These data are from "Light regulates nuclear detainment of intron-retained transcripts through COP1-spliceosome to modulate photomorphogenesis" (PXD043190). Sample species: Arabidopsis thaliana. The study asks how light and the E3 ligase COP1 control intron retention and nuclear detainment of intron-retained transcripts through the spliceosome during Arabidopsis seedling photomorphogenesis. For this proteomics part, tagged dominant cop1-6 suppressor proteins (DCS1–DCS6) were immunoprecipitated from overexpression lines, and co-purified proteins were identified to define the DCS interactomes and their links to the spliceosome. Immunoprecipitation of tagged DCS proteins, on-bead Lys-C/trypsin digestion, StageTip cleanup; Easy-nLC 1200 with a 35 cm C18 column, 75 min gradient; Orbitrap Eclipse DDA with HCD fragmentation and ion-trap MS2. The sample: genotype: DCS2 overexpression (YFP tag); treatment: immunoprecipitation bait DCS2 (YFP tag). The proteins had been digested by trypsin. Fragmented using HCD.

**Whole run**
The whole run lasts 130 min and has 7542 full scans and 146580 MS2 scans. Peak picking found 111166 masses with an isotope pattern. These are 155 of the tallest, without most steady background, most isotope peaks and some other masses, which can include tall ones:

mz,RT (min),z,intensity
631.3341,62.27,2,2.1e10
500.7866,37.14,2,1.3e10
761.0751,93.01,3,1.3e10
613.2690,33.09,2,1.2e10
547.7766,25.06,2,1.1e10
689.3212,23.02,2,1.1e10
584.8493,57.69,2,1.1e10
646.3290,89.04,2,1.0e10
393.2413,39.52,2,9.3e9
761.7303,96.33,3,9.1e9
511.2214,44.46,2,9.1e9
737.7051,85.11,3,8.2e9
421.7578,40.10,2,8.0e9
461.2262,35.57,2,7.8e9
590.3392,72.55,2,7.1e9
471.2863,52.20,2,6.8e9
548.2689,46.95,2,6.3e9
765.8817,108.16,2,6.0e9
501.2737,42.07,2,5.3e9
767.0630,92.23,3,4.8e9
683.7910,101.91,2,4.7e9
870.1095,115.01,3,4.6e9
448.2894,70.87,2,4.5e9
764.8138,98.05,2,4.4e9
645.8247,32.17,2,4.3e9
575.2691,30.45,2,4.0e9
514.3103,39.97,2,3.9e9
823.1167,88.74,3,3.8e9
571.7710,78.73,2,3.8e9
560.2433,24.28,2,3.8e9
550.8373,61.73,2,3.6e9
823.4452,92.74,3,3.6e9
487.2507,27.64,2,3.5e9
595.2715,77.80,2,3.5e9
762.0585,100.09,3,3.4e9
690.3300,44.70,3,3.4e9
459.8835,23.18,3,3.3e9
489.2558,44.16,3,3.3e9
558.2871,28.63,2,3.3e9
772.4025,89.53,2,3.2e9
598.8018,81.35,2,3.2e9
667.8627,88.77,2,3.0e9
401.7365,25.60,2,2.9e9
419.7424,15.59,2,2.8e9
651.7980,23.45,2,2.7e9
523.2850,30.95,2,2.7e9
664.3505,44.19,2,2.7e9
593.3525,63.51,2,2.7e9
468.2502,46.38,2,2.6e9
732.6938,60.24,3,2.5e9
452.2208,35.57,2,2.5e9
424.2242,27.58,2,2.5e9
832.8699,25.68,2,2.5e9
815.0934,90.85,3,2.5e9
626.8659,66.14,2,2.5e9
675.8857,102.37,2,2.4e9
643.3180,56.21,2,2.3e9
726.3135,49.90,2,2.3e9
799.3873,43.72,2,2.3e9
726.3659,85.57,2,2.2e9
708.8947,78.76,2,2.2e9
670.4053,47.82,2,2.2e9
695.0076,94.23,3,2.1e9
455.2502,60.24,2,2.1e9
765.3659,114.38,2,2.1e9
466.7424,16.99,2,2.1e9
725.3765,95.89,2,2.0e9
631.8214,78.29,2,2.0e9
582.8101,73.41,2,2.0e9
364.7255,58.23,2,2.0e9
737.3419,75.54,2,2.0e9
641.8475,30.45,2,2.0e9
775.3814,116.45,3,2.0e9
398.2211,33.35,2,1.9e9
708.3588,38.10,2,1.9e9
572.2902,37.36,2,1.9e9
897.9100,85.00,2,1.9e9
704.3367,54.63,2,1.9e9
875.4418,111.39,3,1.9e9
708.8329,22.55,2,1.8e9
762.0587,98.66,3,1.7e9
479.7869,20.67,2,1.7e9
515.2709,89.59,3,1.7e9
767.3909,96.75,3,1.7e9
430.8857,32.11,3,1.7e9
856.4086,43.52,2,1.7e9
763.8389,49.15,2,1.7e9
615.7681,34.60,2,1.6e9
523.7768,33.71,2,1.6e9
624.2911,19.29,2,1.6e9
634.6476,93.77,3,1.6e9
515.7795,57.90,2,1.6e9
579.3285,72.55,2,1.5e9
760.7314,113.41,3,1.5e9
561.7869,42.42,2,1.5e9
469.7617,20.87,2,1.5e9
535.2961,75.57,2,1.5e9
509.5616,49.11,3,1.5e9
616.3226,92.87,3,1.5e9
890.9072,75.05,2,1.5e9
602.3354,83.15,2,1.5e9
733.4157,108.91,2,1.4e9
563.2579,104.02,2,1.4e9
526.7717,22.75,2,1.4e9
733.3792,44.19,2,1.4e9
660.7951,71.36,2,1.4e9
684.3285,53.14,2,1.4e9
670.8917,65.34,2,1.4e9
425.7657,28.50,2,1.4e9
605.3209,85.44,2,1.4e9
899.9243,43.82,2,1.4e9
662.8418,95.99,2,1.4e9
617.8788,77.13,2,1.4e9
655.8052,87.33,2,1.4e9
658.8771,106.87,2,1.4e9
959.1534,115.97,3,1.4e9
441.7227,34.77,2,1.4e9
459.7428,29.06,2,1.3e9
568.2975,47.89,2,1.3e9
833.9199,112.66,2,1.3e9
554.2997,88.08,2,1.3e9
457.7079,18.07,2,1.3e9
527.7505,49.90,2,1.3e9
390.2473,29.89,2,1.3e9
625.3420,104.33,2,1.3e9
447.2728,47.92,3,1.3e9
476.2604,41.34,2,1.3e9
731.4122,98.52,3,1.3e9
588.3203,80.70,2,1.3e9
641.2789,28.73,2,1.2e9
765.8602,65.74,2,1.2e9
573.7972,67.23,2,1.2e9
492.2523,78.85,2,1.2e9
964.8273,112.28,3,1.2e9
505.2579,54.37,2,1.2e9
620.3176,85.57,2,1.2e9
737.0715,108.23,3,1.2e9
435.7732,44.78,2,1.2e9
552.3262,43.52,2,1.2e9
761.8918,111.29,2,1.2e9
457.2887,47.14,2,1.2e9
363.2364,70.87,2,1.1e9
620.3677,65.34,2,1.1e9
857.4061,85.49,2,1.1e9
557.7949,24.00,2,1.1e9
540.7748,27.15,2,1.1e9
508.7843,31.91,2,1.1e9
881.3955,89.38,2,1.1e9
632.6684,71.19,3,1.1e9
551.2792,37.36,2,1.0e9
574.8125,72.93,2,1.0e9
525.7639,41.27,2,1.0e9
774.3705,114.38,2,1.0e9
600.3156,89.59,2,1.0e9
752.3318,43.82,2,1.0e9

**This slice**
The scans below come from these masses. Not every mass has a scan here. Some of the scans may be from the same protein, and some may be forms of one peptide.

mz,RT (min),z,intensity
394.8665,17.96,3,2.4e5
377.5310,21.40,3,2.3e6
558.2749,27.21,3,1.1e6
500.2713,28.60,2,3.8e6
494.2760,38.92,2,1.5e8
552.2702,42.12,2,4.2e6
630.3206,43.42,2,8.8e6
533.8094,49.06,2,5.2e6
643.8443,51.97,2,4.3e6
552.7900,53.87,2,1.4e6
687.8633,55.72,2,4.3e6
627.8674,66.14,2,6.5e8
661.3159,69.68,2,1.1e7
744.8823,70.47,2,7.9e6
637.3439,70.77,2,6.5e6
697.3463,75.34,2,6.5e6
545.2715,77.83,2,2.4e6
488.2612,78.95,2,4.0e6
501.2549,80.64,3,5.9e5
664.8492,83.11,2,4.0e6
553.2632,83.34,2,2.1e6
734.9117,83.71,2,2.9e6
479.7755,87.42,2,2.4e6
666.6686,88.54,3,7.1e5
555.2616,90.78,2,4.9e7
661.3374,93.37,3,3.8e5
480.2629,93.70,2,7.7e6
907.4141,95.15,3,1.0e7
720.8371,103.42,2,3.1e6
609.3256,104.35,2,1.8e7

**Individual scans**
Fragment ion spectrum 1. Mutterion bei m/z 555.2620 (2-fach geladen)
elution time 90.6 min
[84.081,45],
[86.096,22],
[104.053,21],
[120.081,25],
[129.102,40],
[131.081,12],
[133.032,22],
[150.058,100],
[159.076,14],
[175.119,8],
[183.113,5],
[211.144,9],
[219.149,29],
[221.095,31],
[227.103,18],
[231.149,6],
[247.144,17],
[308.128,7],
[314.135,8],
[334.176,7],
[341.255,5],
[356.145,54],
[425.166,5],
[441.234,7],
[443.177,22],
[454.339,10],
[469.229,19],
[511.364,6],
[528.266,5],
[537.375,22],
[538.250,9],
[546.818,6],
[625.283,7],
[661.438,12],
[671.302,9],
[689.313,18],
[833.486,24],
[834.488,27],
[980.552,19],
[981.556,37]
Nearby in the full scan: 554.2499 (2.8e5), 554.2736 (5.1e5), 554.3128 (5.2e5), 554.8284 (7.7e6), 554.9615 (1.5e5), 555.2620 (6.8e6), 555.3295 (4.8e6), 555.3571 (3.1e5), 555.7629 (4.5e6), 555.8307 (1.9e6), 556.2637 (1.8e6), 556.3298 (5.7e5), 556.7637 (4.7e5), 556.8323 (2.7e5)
Peptide: unidentified

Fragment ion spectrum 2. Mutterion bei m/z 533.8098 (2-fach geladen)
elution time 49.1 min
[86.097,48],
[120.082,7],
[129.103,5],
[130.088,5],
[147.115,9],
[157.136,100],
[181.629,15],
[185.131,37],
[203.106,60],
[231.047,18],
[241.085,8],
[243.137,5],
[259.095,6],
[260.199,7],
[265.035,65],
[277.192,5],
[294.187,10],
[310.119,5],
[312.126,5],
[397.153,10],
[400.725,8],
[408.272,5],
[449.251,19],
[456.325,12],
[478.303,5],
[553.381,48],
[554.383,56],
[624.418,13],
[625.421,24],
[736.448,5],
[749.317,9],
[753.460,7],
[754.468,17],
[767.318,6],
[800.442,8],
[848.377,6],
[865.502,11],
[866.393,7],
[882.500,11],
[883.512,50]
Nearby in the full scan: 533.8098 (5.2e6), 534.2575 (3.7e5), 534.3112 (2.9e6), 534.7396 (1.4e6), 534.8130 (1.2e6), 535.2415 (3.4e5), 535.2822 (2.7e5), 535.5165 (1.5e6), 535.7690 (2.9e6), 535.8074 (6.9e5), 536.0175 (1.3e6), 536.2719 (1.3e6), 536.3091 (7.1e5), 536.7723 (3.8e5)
Peptide: AIEEAPPVIK 0.99
Explained peaks:
y1 147.115
y2 260.199
y4 456.325
y5 553.381
y5++ 277.192
y6 624.418
y7 753.460
y8 882.500
b2 185.131
y1-H2O 129.103
y1-NH3 130.088
y7-NH3 736.448
a2 157.136
internal-PPV 294.187
Imm-L/I 86.097

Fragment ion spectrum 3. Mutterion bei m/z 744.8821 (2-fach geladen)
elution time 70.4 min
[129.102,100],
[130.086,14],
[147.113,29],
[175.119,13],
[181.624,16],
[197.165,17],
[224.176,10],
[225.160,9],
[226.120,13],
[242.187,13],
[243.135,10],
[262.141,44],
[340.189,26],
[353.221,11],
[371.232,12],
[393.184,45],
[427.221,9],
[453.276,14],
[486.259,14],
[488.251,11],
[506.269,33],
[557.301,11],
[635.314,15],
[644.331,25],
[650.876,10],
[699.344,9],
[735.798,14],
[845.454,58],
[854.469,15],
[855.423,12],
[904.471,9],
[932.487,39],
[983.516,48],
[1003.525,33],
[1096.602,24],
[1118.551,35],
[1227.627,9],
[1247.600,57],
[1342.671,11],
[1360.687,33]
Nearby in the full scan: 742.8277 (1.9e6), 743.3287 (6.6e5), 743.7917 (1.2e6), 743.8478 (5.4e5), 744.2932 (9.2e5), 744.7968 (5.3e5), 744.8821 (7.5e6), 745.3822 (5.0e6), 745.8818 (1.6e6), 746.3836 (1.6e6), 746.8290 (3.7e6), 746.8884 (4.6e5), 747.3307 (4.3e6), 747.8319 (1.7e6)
Peptide: KLEDASPLEIMDK 0.99
Explained peaks:
y1 147.113
y2 262.141
y3 393.184
y4 506.269
y5 635.314
y7 845.454
y8 932.487
y9 1003.525
y10 1118.551
y11 1247.600
y12 1360.687
b2 242.187
b3 371.232
b4 486.259
b5 557.301
b6 644.331
b8 854.469
b9 983.516
b10 1096.602
b11 1227.627
b12 1342.671
y1-H2O 129.102
y1-NH3 130.086
b2-H2O 224.176
b2-NH3 225.160
b3-H2O 353.221
internal-LE 243.135
internal-PLE 340.189
internal-SPLE 427.221
internal-PLEI 453.276
internal-PLEIMD 699.344

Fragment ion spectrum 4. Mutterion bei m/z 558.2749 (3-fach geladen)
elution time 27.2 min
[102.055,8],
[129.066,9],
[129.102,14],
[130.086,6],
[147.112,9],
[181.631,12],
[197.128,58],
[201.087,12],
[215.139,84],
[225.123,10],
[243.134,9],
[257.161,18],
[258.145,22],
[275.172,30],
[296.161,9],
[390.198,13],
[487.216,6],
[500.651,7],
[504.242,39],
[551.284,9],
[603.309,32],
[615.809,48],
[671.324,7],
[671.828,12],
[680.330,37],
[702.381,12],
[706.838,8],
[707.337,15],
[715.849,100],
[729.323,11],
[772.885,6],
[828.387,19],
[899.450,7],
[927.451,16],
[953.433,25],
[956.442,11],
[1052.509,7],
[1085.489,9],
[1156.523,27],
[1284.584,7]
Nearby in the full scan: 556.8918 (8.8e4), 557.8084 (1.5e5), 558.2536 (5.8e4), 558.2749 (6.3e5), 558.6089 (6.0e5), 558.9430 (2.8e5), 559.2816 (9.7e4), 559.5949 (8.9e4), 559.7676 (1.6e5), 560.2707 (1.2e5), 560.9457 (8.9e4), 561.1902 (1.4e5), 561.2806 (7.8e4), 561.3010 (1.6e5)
Peptide: EIAEERENVVNDQK 0.99
Explained peaks:
y1 147.112
y2 275.172
y3 390.198
y4 504.242
y5 603.309
y6 702.381
y9++ 551.284
y10++ 615.809
y11++ 680.330
y12++ 715.849
b2 243.134
y1-H2O 129.102
y1-NH3 130.086
y2-H2O 257.161
y2-NH3 258.145
y4-NH3 487.216
y8-H2O 927.451
y11-H2O++ 671.324
y12-H2O++ 706.838
y12-NH3++ 707.337
b2-H2O 225.123
b3-H2O 296.161
b8-H2O 953.433
b9-H2O 1052.509
a1 102.055
a2 215.139
internal-AE 201.087

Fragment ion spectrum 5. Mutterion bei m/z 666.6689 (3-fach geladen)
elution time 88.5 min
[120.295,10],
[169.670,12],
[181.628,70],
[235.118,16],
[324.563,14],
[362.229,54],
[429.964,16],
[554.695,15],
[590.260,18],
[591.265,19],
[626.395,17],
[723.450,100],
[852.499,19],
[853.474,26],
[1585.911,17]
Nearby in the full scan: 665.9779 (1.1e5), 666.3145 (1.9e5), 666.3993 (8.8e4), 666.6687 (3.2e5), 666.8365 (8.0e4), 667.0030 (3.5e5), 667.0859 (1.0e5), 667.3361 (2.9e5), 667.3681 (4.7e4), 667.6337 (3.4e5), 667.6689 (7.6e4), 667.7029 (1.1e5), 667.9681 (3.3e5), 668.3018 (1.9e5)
Peptide: SM[Oxidation]QQVDVNDIEPPQLIR 0.90
Explained peaks:
y5 626.395
y6 723.450
y6++ 362.229
y7 852.499
b5 590.260

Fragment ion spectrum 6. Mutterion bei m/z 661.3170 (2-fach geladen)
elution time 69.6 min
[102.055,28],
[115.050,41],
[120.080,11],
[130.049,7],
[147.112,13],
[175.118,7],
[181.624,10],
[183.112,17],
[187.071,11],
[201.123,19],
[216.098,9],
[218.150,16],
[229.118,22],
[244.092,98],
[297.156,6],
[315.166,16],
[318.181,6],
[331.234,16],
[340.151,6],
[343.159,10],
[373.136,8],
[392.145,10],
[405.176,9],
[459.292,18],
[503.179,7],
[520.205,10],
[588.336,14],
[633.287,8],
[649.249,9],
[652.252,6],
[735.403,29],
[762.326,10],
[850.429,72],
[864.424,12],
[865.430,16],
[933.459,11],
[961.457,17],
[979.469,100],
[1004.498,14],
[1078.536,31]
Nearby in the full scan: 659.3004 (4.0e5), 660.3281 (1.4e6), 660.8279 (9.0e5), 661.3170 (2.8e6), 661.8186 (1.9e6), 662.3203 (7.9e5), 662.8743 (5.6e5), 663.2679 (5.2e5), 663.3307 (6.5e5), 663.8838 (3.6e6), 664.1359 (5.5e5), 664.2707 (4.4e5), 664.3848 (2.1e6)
Peptide: GGEVEDFEQLAK 0.99
Explained peaks:
y1 147.112
y2 218.150
y3 331.234
y4 459.292
y5 588.336
y6 735.403
y7 850.429
y8 979.469
y9 1078.536
b2 115.050
b3 244.092
b4 343.159
y2-NH3 201.123
y8-H2O 961.457
a3 216.098
a4 315.166
internal-GE 187.071
internal-EV 229.118
internal-EDF 392.145
internal-FEQ 405.176
internal-DFEQ 520.205
Imm-E 102.055
Imm-F 120.080

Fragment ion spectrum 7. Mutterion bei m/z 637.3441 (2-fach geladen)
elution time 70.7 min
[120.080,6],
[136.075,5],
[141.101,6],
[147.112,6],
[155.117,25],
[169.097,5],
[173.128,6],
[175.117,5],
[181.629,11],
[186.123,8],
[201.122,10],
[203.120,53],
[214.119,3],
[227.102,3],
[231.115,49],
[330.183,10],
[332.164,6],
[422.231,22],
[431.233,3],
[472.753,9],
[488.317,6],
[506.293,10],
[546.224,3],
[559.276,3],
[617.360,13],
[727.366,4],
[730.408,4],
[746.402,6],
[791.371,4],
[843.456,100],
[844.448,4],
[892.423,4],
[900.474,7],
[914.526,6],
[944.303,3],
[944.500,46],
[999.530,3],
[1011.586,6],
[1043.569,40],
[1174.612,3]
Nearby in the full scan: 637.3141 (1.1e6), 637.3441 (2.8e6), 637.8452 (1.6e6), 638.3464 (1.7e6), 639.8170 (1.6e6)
Peptide: VMVTPEEVITR 0.99
Explained peaks:
y1 175.117
y4 488.317
y5 617.360
y6 746.402
y7 843.456
y7++ 422.231
y8 944.500
y8++ 472.753
y9 1043.569
y10 1174.612
b2 231.115
b3 330.183
b4 431.233
a2 203.120
internal-VT-CO 173.128
internal-VT 201.122
internal-PE 227.102
internal-MVT 332.164

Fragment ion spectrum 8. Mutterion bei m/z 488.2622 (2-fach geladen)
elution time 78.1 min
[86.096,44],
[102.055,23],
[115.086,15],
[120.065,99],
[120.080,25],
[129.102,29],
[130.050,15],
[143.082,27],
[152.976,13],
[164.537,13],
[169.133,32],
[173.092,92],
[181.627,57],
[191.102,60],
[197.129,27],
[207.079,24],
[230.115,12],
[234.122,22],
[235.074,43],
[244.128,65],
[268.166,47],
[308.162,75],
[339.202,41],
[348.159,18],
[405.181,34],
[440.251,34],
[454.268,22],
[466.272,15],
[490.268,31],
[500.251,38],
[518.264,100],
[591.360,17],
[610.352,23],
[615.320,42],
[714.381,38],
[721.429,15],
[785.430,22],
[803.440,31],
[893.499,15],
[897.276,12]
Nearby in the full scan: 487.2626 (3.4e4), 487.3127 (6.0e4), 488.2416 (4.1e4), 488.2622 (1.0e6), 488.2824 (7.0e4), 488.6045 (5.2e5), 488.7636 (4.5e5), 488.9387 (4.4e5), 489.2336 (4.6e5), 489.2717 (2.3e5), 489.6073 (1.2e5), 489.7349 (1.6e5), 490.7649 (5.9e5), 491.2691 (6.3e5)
Peptide: M[Oxidation]SLGLPVAAT 0.99
Explained peaks:
y1 120.065
y2 191.102
b2 235.074
b3 348.159
b4 405.181
b5 518.264
b6 615.320
b7 714.381
b8 785.430
y1-H2O 102.055
y2-H2O 173.092
y3-H2O 244.128
y5-H2O 440.251
y7-H2O 610.352
b5-CH4SO 454.268
b5-H2O 500.251
b8-CH4SO 721.429
a2 207.079
a5 490.268
internal-AA-CO 115.086
internal-AA 143.082
internal-PV-CO 169.133
internal-PV 197.129
internal-GLP 268.166
internal-PVAA 339.202
Imm-L/I 86.096

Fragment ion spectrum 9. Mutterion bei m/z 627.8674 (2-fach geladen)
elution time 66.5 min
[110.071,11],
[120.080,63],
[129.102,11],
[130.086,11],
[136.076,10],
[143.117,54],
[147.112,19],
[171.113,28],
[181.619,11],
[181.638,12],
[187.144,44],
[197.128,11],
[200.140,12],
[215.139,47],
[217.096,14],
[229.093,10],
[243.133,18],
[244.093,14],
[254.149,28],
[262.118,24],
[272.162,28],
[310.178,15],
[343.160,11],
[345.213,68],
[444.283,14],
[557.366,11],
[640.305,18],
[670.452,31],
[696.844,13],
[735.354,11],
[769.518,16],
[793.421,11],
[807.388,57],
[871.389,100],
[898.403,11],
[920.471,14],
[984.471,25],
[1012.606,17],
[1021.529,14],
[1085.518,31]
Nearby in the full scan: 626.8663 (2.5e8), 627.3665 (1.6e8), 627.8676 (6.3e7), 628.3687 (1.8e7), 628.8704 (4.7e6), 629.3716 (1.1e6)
Peptide: LENEVIIVPTK 0.99
Explained peaks:
y1 147.112
y3 345.213
y4 444.283
y5 557.366
y6 670.452
y7 769.518
y9 1012.606
b2 243.133
y1-H2O 129.102
y1-NH3 130.086
a2 215.139
internal-NEV 343.160

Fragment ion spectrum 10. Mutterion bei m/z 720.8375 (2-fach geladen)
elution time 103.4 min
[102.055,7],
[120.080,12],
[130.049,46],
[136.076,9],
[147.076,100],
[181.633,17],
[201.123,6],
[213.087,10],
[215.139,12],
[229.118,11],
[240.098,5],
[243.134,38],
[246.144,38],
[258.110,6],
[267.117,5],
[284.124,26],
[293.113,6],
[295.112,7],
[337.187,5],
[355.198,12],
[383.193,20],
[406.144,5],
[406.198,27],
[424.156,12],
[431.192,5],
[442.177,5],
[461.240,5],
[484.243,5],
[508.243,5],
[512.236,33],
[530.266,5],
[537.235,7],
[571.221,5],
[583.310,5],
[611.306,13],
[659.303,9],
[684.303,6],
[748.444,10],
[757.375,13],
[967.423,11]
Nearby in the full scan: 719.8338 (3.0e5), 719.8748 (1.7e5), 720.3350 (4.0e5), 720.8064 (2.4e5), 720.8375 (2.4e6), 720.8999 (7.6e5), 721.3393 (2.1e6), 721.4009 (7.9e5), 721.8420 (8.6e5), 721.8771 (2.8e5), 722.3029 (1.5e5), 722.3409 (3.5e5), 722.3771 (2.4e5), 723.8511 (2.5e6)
Peptide: IEYMFPDAVEVQ 0.99
Explained peaks:
y1 147.076
y2 246.144
y7 757.375
b2 243.134
b3 406.198
b4 537.235
b5 684.303
b8 967.423
y1-NH3 130.049
y2-NH3 229.118
a2 215.139
internal-PD 213.087
internal-YM-CO 267.117
internal-PDA 284.124
internal-EY 293.113
internal-YM 295.112
internal-PDAV 383.193
internal-EYM-H2O 406.144
internal-EYM 424.156
internal-FPDA 431.192
internal-YMF 442.177
internal-PDAVE 512.236
internal-EYMF 571.221
internal-PDAVEV 611.306
Imm-E 102.055
Imm-F 120.080
Imm-Y 136.076

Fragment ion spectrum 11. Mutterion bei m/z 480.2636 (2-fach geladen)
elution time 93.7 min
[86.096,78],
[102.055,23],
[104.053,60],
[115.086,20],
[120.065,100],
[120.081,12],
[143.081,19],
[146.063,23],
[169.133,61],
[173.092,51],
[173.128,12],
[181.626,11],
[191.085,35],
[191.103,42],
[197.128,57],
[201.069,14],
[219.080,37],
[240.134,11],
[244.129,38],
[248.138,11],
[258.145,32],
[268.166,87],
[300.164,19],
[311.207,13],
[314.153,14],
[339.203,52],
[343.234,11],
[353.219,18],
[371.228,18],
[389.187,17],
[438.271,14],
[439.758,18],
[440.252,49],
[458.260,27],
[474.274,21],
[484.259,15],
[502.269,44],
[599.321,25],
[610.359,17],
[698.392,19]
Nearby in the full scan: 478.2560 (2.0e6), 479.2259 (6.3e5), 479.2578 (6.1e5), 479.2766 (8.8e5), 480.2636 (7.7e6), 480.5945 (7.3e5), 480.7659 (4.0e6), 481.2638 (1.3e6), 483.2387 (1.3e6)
Relative to scan 8, the neutral mass is about 16.00 Da lighter. Shared peaks include that scan's y1 and y2. Moved by the same mass: that scan's b2 to 219.080, b4 to 389.187, b5 to 502.269, b6 to 599.321, b7 to 698.392.
Peptide: MSLGLPVAAT 0.99
Explained peaks:
y1 120.065
y2 191.103
y5 458.260
b2 219.080
b4 389.187
b5 502.269
b6 599.321
b7 698.392
y1-H2O 102.055
y2-H2O 173.092
y3-H2O 244.129
y5-H2O 440.252
y7-H2O 610.359
b2-H2O 201.069
b3-H2O 314.153
b5-H2O 484.259
a2 191.085
a5 474.274
internal-AA-CO 115.086
internal-AA 143.081
internal-PV-CO 169.133
internal-PV 197.128
internal-SLG-H2O 240.134
internal-SLG 258.145
internal-GLP 268.166
internal-PVAA 339.203
internal-SLGL 371.228
Imm-L/I 86.096
Imm-M 104.053

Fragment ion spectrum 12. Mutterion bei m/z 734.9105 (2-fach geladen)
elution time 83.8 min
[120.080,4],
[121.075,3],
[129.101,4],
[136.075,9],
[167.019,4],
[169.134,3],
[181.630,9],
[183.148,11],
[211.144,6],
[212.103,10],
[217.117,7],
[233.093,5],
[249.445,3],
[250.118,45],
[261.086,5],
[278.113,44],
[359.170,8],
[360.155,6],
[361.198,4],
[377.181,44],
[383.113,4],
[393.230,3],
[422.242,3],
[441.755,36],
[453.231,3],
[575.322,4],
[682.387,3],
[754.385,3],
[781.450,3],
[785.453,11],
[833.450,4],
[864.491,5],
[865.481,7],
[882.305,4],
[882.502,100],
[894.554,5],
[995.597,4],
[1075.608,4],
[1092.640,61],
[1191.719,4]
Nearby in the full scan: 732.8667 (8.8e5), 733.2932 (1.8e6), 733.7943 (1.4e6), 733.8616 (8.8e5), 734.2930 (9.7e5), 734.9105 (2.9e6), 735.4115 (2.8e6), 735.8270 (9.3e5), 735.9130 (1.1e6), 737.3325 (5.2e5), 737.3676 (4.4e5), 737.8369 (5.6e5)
Peptide: NYVPLPPINNSIK 0.99
Explained peaks:
y5 575.322
y7 785.453
y7++ 393.230
y8 882.502
y8++ 441.755
y9 995.597
y10 1092.640
y11 1191.719
b2 278.113
b3 377.181
y1-H2O 129.101
y8-H2O 864.491
y8-NH3 865.481
y10-NH3 1075.608
b2-NH3 261.086
b3-H2O 359.170
b3-NH3 360.155
a2 250.118
internal-PL-CO 183.148
internal-PL 211.144
internal-PPIN 422.242
Imm-Y 136.075

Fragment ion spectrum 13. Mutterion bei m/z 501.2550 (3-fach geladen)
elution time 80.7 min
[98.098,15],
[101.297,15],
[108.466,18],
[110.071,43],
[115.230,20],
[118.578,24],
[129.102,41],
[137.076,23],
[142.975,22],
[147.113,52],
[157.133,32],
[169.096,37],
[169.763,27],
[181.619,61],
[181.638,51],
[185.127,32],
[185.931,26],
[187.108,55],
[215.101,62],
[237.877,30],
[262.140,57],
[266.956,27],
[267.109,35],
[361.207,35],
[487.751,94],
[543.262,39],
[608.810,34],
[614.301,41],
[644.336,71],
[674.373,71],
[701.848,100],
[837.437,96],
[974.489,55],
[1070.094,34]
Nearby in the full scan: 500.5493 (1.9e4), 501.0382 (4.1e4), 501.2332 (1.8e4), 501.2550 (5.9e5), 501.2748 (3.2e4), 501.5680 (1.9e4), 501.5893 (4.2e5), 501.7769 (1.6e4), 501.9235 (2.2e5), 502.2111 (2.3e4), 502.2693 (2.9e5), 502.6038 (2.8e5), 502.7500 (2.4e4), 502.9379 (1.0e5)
Peptide: VDAIEHYIAEVDK 0.99
Explained peaks:
y1 147.113
y2 262.140
y3 361.207
y6 674.373
y7 837.437
y8 974.489
y8++ 487.751
y10++ 608.810
y11++ 644.336
y12++ 701.848
b2 215.101
y1-H2O 129.102
y9-H2O++ 543.262
a2 187.108
internal-AI-CO 157.133
internal-AI 185.127
internal-EH 267.109
Imm-H 110.071

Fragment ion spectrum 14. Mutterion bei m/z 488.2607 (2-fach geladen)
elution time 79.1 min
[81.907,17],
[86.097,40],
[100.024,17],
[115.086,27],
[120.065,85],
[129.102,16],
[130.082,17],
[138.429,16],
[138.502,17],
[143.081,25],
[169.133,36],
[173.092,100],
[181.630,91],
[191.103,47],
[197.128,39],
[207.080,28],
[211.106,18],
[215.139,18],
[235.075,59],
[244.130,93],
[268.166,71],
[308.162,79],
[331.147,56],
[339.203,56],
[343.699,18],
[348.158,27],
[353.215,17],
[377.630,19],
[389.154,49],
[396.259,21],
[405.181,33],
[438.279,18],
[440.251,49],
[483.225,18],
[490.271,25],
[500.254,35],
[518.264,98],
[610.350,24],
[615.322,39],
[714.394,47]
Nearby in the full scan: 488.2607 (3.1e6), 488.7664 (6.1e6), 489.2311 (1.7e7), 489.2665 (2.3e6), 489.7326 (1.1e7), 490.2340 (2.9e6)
Same precursor as scan 8. Recurring here: that scan's b2, b3, b4, b5, b6, b7, y1 and y2.
Peptide: M[Oxidation]SLGLPVAAT 0.99
Explained peaks:
y1 120.065
y2 191.103
b2 235.075
b3 348.158
b4 405.181
b5 518.264
b6 615.322
b7 714.394
y2-H2O 173.092
y3-H2O 244.130
y5-H2O 440.251
y7-H2O 610.350
b5-H2O 500.254
a2 207.080
a5 490.271
internal-AA-CO 115.086
internal-AA 143.081
internal-PV-CO 169.133
internal-PV 197.128
internal-GLP 268.166
internal-PVAA 339.203
Imm-L/I 86.097

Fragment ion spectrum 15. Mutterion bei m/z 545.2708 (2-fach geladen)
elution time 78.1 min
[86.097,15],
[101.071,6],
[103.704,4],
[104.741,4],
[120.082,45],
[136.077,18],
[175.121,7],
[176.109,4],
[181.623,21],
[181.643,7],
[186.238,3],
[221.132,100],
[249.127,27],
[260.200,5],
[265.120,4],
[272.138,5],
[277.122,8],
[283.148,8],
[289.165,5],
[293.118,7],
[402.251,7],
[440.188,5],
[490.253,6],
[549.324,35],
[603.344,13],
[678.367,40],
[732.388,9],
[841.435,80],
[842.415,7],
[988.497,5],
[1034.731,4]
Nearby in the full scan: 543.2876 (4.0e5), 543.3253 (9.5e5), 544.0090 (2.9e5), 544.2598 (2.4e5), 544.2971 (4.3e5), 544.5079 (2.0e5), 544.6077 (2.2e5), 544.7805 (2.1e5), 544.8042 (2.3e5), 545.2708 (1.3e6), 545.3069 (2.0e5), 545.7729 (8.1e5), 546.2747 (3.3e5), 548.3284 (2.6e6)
Peptide: TFYEFLNR 0.99
Explained peaks:
y1 175.121
y2 289.165
y3 402.251
y4 549.324
y5 678.367
y6 841.435
y7 988.497
b2 249.127
y2-NH3 272.138
a2 221.132
internal-YE-CO 265.120
internal-EF 277.122
internal-YE 293.118
internal-FYE 440.188
Imm-L/I 86.097
Imm-F 120.082
Imm-Y 136.077

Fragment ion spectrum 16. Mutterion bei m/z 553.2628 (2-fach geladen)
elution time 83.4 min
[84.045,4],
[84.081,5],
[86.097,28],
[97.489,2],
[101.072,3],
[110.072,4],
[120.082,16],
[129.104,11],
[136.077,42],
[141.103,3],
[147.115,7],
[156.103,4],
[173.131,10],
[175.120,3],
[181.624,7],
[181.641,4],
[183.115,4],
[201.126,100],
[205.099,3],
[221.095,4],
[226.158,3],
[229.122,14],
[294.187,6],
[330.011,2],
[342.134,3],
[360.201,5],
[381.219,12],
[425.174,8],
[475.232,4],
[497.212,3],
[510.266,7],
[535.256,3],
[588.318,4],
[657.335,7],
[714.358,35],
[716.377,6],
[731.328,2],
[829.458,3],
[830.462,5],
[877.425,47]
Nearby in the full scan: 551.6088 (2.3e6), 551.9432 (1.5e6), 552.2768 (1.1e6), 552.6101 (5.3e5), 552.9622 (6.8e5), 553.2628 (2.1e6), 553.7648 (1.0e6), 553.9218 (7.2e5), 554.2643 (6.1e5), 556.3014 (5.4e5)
Peptide: DIYGFESFK 0.99
Explained peaks:
y1 147.115
y2 294.187
y3 381.219
y4 510.266
y5 657.335
y6 714.358
y7 877.425
b2 229.122
y1-H2O 129.104
a2 201.126
internal-GF 205.099
internal-YG 221.095
internal-YGFE 497.212
Imm-E-H2O 84.045
Imm-K-NH3 84.081
Imm-L/I 86.097
Imm-F 120.082
Imm-Y 136.077

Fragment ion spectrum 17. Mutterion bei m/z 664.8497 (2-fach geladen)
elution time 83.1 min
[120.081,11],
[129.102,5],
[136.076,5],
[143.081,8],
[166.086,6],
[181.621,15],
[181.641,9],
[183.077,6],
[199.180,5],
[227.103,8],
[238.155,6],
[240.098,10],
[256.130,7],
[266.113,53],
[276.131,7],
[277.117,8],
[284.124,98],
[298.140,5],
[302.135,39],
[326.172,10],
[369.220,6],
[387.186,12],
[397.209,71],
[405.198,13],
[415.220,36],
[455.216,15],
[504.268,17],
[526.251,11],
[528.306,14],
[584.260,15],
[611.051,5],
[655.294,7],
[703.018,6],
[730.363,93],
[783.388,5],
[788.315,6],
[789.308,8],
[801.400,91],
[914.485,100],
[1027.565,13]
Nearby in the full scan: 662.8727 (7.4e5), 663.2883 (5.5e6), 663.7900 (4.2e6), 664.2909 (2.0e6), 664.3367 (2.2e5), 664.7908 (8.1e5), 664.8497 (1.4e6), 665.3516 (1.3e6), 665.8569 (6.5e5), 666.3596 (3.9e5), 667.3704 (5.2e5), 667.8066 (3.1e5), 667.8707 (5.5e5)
Peptide: [Acetyl]-ASTLIAPEVEEK 0.90
Explained peaks:
y3 405.198
y4 504.268
y6 730.363
y7 801.400
y8 914.485
y9 1027.565
b3 302.135
b4 415.220
b5 528.306
y1-H2O 129.102
y3-H2O 387.186
y7-H2O 783.388
b2-H2O 183.077
b3-H2O 284.124
b4-H2O 397.209
internal-PE 227.103
internal-APE 298.140
internal-PEV 326.172
internal-PEVE 455.216
internal-PEVEE 584.260

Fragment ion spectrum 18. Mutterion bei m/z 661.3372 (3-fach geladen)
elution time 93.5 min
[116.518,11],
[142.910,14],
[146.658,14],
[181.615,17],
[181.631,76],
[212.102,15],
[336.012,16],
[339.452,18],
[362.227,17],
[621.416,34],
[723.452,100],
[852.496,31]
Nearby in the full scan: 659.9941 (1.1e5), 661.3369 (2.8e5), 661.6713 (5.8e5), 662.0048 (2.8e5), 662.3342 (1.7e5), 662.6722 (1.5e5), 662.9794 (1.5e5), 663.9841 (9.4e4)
Relative to scan 5, this peptide measures about 16.00 Da lighter. Recurring here: that scan's y6, y6++ and y7.
Peptide: SMQQVDVNDIEPPQLIR 0.60
Explained peaks:
y6 723.452
y6++ 362.227
y7 852.496

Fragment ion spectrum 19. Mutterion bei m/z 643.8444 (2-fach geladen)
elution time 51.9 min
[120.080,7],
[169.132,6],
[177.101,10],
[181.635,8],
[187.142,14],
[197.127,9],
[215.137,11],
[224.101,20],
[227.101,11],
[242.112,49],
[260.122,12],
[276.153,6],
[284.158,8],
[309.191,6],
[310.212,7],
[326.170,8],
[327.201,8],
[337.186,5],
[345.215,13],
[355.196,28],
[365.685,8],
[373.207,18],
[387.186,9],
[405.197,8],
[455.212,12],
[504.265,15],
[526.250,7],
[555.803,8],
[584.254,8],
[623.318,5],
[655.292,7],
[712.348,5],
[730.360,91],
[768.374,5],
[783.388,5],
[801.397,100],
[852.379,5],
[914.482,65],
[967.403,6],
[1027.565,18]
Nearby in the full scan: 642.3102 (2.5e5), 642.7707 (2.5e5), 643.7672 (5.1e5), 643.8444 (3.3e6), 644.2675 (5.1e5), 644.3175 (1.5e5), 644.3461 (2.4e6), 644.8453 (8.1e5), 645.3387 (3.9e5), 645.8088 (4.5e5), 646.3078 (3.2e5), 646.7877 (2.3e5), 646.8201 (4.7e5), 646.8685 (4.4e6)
Against scan 17, the neutral mass is about 42.01 Da lighter. Shared peaks include that scan's y3, y4, y6, y7, y8 and y9. Moved by the same mass: that scan's b3 to 260.122, b4 to 373.207.
Peptide: ASTLIAPEVEEK 0.99
Explained peaks:
y2 276.153
y3 405.197
y4 504.265
y6 730.360
y6++ 365.685
y7 801.397
y8 914.482
y9 1027.565
b3 260.122
b4 373.207
y3-H2O 387.186
y6-H2O 712.348
y7-H2O 783.388
y10-H2O++ 555.803
b3-H2O 242.112
b4-H2O 355.196
a4 345.215
internal-TL-CO 187.142
internal-TL-H2O 197.127
internal-TL 215.137
internal-PE 227.101
internal-PEV 326.170
internal-PEVE 455.212
internal-PEVEE 584.254

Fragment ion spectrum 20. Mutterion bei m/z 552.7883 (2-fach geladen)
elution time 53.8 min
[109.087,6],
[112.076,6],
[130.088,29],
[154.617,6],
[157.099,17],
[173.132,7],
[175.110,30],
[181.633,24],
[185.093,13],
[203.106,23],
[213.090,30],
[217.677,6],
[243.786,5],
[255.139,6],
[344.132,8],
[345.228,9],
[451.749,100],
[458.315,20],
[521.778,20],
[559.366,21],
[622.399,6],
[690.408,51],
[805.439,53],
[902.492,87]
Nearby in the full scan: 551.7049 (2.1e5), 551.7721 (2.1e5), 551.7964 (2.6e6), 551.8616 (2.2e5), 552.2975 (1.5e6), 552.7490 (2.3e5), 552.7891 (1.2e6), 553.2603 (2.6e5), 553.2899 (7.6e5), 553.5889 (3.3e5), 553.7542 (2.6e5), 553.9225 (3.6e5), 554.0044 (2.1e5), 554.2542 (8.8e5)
Peptide: TTPDMTLAVR 0.99
Explained peaks:
y3 345.228
y4 458.315
y5 559.366
y6 690.408
y7 805.439
y8 902.492
y8++ 451.749
b2 203.106
b2-H2O 185.093
a2 175.110
internal-PD 213.090
internal-PDM 344.132

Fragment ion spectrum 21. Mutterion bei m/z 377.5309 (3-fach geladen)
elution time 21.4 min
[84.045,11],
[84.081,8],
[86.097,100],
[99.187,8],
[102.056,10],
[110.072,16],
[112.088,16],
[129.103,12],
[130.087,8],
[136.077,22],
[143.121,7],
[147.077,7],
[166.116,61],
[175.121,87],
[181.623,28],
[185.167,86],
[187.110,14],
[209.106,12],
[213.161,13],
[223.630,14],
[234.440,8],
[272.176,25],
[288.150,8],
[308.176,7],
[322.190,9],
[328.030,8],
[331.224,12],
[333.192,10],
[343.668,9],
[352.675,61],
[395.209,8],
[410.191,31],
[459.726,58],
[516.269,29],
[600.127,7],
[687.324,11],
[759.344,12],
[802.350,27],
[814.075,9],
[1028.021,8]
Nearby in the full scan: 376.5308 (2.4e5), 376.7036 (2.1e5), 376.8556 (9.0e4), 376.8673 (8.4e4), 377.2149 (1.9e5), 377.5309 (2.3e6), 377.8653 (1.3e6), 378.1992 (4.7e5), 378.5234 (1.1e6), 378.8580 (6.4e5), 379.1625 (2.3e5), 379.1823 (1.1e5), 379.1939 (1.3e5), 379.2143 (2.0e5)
Peptide: VLVDEEDRR 0.99
Explained peaks:
y1 175.121
y2 331.224
y2++ 166.116
y3++ 223.630
y4++ 288.150
y5++ 352.675
y6++ 410.191
y7++ 459.726
y8++ 516.269
b2 213.161
y5-NH3 687.324
y5-H2O++ 343.668
y6-NH3 802.350
a2 185.167
Imm-E-H2O 84.045
Imm-L/I 86.097
Imm-E 102.056
Imm-R-NH3 112.088

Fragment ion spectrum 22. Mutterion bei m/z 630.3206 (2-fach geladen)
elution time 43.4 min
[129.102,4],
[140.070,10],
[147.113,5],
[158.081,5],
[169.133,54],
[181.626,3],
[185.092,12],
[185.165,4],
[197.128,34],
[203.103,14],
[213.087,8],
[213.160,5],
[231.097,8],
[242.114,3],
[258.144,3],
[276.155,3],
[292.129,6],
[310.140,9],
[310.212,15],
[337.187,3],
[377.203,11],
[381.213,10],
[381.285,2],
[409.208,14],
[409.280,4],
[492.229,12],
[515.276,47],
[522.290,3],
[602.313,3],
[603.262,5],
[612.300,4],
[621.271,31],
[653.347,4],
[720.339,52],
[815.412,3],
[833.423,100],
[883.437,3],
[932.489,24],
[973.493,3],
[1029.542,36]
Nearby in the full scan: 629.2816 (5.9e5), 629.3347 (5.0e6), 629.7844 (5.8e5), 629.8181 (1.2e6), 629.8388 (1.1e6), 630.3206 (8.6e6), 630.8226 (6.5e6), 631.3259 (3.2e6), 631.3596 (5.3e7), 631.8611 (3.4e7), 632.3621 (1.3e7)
Peptide: ETPVLVEDTEK 0.99
Explained peaks:
y1 147.113
y2 276.155
y3 377.203
y4 492.229
y5 621.271
y6 720.339
y7 833.423
y8 932.489
y9 1029.542
y9++ 515.276
b2 231.097
b8 883.437
y1-H2O 129.102
y2-H2O 258.144
y5-H2O 603.262
y7-H2O 815.412
b2-H2O 213.087
b3-H2O 310.140
b4-H2O 409.208
b5-H2O 522.290
a2 203.103
internal-PV-CO 169.133
internal-VL-CO 185.165
internal-PV 197.128
internal-VL 213.160
internal-PVL 310.212
internal-PVLV 409.280
internal-PVLVED 653.347

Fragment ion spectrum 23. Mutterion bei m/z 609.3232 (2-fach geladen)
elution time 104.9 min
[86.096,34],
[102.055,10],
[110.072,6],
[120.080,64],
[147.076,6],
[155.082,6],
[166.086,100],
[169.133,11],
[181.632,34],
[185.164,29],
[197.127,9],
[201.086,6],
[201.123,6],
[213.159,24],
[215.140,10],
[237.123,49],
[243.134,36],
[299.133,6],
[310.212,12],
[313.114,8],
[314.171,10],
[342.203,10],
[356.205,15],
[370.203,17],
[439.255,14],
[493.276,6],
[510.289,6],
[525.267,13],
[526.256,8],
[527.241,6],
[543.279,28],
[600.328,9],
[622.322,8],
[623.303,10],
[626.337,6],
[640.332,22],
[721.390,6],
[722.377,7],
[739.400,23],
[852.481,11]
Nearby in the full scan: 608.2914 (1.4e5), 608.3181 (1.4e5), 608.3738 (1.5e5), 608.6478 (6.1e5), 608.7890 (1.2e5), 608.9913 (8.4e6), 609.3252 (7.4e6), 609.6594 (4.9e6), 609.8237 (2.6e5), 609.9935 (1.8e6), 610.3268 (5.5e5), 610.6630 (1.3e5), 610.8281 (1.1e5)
Peptide: VLESNPVLEAF 0.99
Explained peaks:
y1 166.086
y2 237.123
b2 213.159
b3 342.203
b5 543.279
b6 640.332
b7 739.400
b8 852.481
b5-H2O 525.267
b5-NH3 526.256
b6-H2O 622.322
b6-NH3 623.303
b7-H2O 721.390
b7-NH3 722.377
a2 185.164
internal-PV-CO 169.133
internal-PV 197.127
internal-EA 201.086
internal-LE-CO 215.140
internal-LE 243.134
internal-SNP 299.133
internal-PVL 310.212
internal-LEA 314.171
internal-PVLE 439.255
internal-PVLEA 510.289
Imm-L/I 86.096
Imm-E 102.055
Imm-F 120.080

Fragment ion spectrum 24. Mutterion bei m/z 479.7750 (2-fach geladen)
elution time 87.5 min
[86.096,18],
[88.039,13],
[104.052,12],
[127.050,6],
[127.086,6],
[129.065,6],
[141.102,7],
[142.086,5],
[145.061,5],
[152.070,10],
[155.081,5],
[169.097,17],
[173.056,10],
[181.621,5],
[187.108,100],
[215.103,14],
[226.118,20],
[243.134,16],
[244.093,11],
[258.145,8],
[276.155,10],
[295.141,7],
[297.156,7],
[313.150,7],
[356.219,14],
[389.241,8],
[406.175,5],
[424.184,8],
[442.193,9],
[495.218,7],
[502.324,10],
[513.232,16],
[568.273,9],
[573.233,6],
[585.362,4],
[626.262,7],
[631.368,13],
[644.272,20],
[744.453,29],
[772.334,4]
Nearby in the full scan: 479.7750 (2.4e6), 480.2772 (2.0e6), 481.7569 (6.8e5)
Peptide: DVLELIEK 0.99
Explained peaks:
y2 276.155
y3 389.241
y4 502.324
y5 631.368
y6 744.453
b2 215.103
y2-H2O 258.145
a1 88.039
a2 187.108
internal-LE 243.134
internal-LEL 356.219
Imm-L/I 86.096

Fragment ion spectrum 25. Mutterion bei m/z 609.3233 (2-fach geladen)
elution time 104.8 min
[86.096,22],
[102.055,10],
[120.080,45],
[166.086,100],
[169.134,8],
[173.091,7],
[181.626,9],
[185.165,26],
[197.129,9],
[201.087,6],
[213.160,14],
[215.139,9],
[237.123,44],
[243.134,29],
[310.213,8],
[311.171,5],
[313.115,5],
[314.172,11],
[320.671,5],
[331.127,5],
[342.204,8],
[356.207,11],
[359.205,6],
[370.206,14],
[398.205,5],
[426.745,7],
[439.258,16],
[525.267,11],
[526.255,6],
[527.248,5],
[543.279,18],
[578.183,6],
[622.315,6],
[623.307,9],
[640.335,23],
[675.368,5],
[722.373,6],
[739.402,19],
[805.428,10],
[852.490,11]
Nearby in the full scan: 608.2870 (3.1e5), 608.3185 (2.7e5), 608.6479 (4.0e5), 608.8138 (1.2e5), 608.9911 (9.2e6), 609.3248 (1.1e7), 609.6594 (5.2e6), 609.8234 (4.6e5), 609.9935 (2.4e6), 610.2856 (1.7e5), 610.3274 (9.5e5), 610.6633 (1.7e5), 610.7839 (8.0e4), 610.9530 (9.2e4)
The same precursor as scan 23 and at about the same time. Recurring here: that scan's b2, b3, b5, b6, b7, b8, y1 and y2.
Peptide: VLESNPVLEAF 0.99
Explained peaks:
y1 166.086
y2 237.123
y6 675.368
b2 213.160
b3 342.204
b5 543.279
b6 640.335
b7 739.402
b8 852.490
b5-H2O 525.267
b5-NH3 526.255
b6-H2O 622.315
b6-NH3 623.307
b7-NH3 722.373
a2 185.165
internal-PV-CO 169.134
internal-EA-CO 173.091
internal-PV 197.129
internal-EA 201.087
internal-LE-CO 215.139
internal-LE 243.134
internal-PVL 310.213
internal-NPV 311.171
internal-ESN-H2O 313.115
internal-LEA 314.172
internal-ESN 331.127
internal-SNPV 398.205
internal-PVLE 439.258
Imm-L/I 86.096
Imm-E 102.055
Imm-F 120.080

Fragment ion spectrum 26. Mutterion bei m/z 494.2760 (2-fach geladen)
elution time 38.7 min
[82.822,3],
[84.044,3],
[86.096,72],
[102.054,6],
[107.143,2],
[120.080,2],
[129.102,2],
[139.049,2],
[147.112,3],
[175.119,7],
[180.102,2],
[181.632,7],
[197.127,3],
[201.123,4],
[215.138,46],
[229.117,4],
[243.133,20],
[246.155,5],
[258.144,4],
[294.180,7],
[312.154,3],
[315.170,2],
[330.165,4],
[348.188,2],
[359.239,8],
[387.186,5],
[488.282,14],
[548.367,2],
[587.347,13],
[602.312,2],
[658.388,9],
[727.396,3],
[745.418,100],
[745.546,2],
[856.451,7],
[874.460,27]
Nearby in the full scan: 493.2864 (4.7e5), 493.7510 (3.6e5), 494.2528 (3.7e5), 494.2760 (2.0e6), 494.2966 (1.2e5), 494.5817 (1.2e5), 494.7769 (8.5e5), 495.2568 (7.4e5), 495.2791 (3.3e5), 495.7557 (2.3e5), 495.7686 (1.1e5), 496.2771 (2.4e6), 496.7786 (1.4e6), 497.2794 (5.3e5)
Peptide: IESAVEIAR 0.99
Explained peaks:
y1 175.119
y2 246.155
y3 359.239
y4 488.282
y5 587.347
y5++ 294.180
y6 658.388
y7 745.418
y8 874.460
b2 243.133
b3 330.165
y8-H2O 856.451
b3-H2O 312.154
a2 215.138
internal-VE-CO 201.123
internal-VE 229.117
internal-SAV 258.144
internal-ESAV 387.186
Imm-E-H2O 84.044
Imm-L/I 86.096
Imm-E 102.054

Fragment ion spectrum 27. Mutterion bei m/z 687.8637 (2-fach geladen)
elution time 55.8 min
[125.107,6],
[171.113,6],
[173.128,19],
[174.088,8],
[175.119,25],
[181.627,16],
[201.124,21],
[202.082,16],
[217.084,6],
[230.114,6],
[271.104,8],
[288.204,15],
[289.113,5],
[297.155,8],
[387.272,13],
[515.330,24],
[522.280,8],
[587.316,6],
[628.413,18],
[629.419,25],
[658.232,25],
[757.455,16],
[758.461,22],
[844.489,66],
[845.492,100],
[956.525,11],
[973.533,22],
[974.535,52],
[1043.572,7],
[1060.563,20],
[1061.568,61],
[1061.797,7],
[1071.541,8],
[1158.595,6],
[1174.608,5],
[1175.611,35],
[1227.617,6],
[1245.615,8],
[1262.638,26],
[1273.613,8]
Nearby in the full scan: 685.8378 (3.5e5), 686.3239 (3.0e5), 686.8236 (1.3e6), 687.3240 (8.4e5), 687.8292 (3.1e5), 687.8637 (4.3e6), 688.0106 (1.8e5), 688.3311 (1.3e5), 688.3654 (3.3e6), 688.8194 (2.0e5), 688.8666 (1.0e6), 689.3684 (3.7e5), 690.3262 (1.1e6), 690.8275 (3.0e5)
Peptide: LSNSESEIQVLR 0.99
Explained peaks:
y1 175.119
y2 288.204
y3 387.272
y4 515.330
y5 628.413
y6 757.455
y7 844.489
y8 973.533
y9 1060.563
y10 1174.608
b2 201.124
b3-H2O 297.155
a2 173.128
internal-SNS-H2O 271.104
internal-SNS 289.113

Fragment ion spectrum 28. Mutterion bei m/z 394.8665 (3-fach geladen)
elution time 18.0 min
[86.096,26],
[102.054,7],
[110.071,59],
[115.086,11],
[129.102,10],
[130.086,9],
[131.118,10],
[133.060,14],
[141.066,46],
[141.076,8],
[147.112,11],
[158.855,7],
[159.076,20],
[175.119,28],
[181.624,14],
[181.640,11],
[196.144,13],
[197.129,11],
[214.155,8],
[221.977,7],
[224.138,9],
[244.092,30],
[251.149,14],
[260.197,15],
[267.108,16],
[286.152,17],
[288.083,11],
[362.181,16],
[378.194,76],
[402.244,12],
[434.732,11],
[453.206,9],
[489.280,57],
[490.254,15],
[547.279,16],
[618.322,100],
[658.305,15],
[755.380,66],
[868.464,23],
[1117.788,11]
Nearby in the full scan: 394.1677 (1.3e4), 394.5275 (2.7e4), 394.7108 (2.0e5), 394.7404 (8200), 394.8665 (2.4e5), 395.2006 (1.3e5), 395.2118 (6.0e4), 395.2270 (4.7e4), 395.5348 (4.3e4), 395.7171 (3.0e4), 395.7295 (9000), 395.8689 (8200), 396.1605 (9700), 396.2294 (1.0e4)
Peptide: ADQLHESVQR 0.99
Explained peaks:
y1 175.119
y3 402.244
y4 489.280
y5 618.322
y6 755.380
y6++ 378.194
y7 868.464
y7++ 434.732
y2-NH3 286.152
y8-NH3++ 490.254
y9-H2O++ 547.279
a2 159.076
internal-DQ 244.092
internal-LH 251.149
internal-HE 267.108
internal-HESV 453.206
Imm-L/I 86.096
Imm-E 102.054
Imm-H 110.071

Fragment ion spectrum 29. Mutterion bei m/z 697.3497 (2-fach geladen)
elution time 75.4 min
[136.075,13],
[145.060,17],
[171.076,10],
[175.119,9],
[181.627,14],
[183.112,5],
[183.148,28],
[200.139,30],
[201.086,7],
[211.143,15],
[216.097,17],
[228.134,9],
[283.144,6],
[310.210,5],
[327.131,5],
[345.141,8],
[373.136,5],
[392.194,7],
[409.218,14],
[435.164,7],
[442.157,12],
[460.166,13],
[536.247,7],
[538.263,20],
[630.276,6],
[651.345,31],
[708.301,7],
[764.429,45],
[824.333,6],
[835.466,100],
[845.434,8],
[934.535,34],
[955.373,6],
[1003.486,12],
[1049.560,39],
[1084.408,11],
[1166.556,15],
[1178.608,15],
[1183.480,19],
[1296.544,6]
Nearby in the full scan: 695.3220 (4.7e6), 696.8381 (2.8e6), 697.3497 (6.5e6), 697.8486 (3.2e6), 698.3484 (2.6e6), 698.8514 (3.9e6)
Peptide: SGAEDVALIEYAR 0.99
Explained peaks:
y1 175.119
y3 409.218
y4 538.263
y5 651.345
y6 764.429
y7 835.466
y8 934.535
y9 1049.560
y10 1178.608
b2 145.060
b3 216.097
b4 345.141
b5 460.166
b7 630.276
y3-NH3 392.194
b4-H2O 327.131
b5-H2O 442.157
internal-AE 201.086
internal-GAED 373.136
Imm-Y 136.075

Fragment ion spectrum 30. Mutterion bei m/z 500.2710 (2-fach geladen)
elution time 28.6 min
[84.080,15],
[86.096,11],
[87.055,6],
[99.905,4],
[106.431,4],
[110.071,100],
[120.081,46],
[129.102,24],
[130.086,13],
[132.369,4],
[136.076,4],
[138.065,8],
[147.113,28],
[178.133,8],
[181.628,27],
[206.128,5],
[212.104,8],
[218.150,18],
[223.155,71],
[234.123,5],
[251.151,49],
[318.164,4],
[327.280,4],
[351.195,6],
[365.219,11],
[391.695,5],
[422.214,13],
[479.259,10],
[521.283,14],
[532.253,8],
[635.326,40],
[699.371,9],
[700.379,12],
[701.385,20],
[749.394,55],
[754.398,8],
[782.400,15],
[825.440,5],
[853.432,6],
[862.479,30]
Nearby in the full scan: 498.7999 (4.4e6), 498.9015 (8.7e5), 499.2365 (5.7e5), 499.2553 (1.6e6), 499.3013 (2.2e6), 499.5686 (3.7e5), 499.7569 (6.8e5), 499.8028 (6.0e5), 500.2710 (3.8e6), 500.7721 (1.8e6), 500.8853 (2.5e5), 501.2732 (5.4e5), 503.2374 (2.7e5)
Peptide: HLGNVNFAK 0.99
Explained peaks:
y1 147.113
y2 218.150
y3 365.219
y4 479.259
y7 749.394
y8 862.479
b2 251.151
b4 422.214
b5 521.283
b6 635.326
b6++ 318.164
b7 782.400
b8 853.432
y1-H2O 129.102
y1-NH3 130.086
a2 223.155
a7 754.398
a8 825.440
Imm-K-NH3 84.080
Imm-L/I 86.096
Imm-N 87.055
Imm-H 110.071
Imm-F 120.081

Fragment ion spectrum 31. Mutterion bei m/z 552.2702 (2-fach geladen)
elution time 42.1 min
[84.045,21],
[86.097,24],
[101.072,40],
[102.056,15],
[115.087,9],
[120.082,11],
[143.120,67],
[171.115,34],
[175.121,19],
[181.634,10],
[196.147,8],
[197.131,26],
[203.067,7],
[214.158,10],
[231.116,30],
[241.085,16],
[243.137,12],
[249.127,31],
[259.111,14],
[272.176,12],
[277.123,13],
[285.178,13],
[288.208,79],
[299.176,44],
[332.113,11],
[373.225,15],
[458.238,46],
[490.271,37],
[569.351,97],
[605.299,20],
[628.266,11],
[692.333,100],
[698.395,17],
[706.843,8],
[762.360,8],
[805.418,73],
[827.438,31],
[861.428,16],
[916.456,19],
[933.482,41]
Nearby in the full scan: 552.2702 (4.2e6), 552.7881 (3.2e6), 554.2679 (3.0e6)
Peptide: EFEEPVTPR 0.99
Explained peaks:
y1 175.121
y2 272.176
y3 373.225
y5 569.351
y5++ 285.178
y6 698.395
y7 827.438
b2 277.123
b2-H2O 259.111
a1 102.056
a2 249.127
Imm-E-H2O 84.045
Imm-F 120.082

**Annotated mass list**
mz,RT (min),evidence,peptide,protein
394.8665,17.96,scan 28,ADQLHESVQR,XI-K
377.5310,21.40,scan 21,VLVDEEDRR,VPS26A (or a close relative)
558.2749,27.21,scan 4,EIAEERENVVNDQK,OSCA1
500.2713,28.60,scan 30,HLGNVNFAK,XI-K
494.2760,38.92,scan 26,IESAVEIAR,mRNA guanylyltransferase (F4IYM6)
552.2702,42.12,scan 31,EFEEPVTPR,Small ribosomal subunit protein mS29 (A0A654EAI6)
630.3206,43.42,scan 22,ETPVLVEDTEK,XI-K
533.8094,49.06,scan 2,AIEEAPPVIK,XI-K
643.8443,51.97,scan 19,ASTLIAPEVEEK,APR2
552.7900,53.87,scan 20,TTPDMTLAVR,XI-K
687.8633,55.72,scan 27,LSNSESEIQVLR,XI-K
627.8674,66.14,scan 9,LENEVIIVPTK,OSCA1
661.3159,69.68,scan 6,GGEVEDFEQLAK,APR2
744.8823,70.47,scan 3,KLEDASPLEIMDK,APR2
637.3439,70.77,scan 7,VMVTPEEVITR,XI-K
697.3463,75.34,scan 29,SGAEDVALIEYAR,APR2
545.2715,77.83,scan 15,TFYEFLNR,XI-K
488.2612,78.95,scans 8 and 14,M[Oxidation]SLGLPVAAT,RPL23A
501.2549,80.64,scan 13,VDAIEHYIAEVDK,OSCA1
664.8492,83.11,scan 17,[Acetyl]-ASTLIAPEVEEK,APR2
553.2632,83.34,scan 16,DIYGFESFK,XI-K (or a close relative)
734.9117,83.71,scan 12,NYVPLPPINNSIK,VPS26A
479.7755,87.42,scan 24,DVLELIEK,XI-K (or a close relative)
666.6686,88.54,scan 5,SM[Oxidation]QQVDVNDIEPPQLIR,XI-K
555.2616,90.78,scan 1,no label,-
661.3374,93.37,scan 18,SMQQVDVNDIEPPQLIR (uncertain),"XI-K, if the peptide is right"
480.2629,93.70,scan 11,MSLGLPVAAT,RPL23A
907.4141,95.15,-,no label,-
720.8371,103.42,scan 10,IEYMFPDAVEVQ,APR2 (or a close relative)
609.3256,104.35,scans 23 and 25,VLESNPVLEAF,XI-K (or a close relative)

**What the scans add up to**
- Scans 2, 5, 7, 15, 16, 20, 22, 23, 24, 25, 27, 28 and 30: 12 peptides of Myosin-17 (XI-K, F4K5J1). These scans cover residues 191-201, 328-336, 376-386, 434-442, 491-498, 672-679, 954-974, 1024-1033, 1038-1049, 1087-1096 and 1498-1514 of its 1531 residues. 3 of the peptides could also come from a close relative. Scan 18 may belong here too.
- Scans 3, 6, 10, 17, 19 and 29: 5 peptides of 5'-adenylylsulfate reductase 2, chloroplastic (APR2, P92981). These scans cover residues 67-103, 117-129 and 164-175 of its 454 residues. 1 of the peptides could also come from a close relative.
- Scans 4, 9 and 13: 3 peptides of Hyperosmolality-gated Ca2+ permeable channel 1.1 (OSCA1, Q9XEA1). These scans cover residues 289-301, 305-318 and 733-743 of its 772 residues.
- Scans 12 and 21: 2 peptides of Vacuolar protein sorting-associated protein 26A (VPS26A, Q9FJD0). These scans cover residues 153-165 and 277-285 of its 302 residues. 1 of the peptides could also come from a close relative.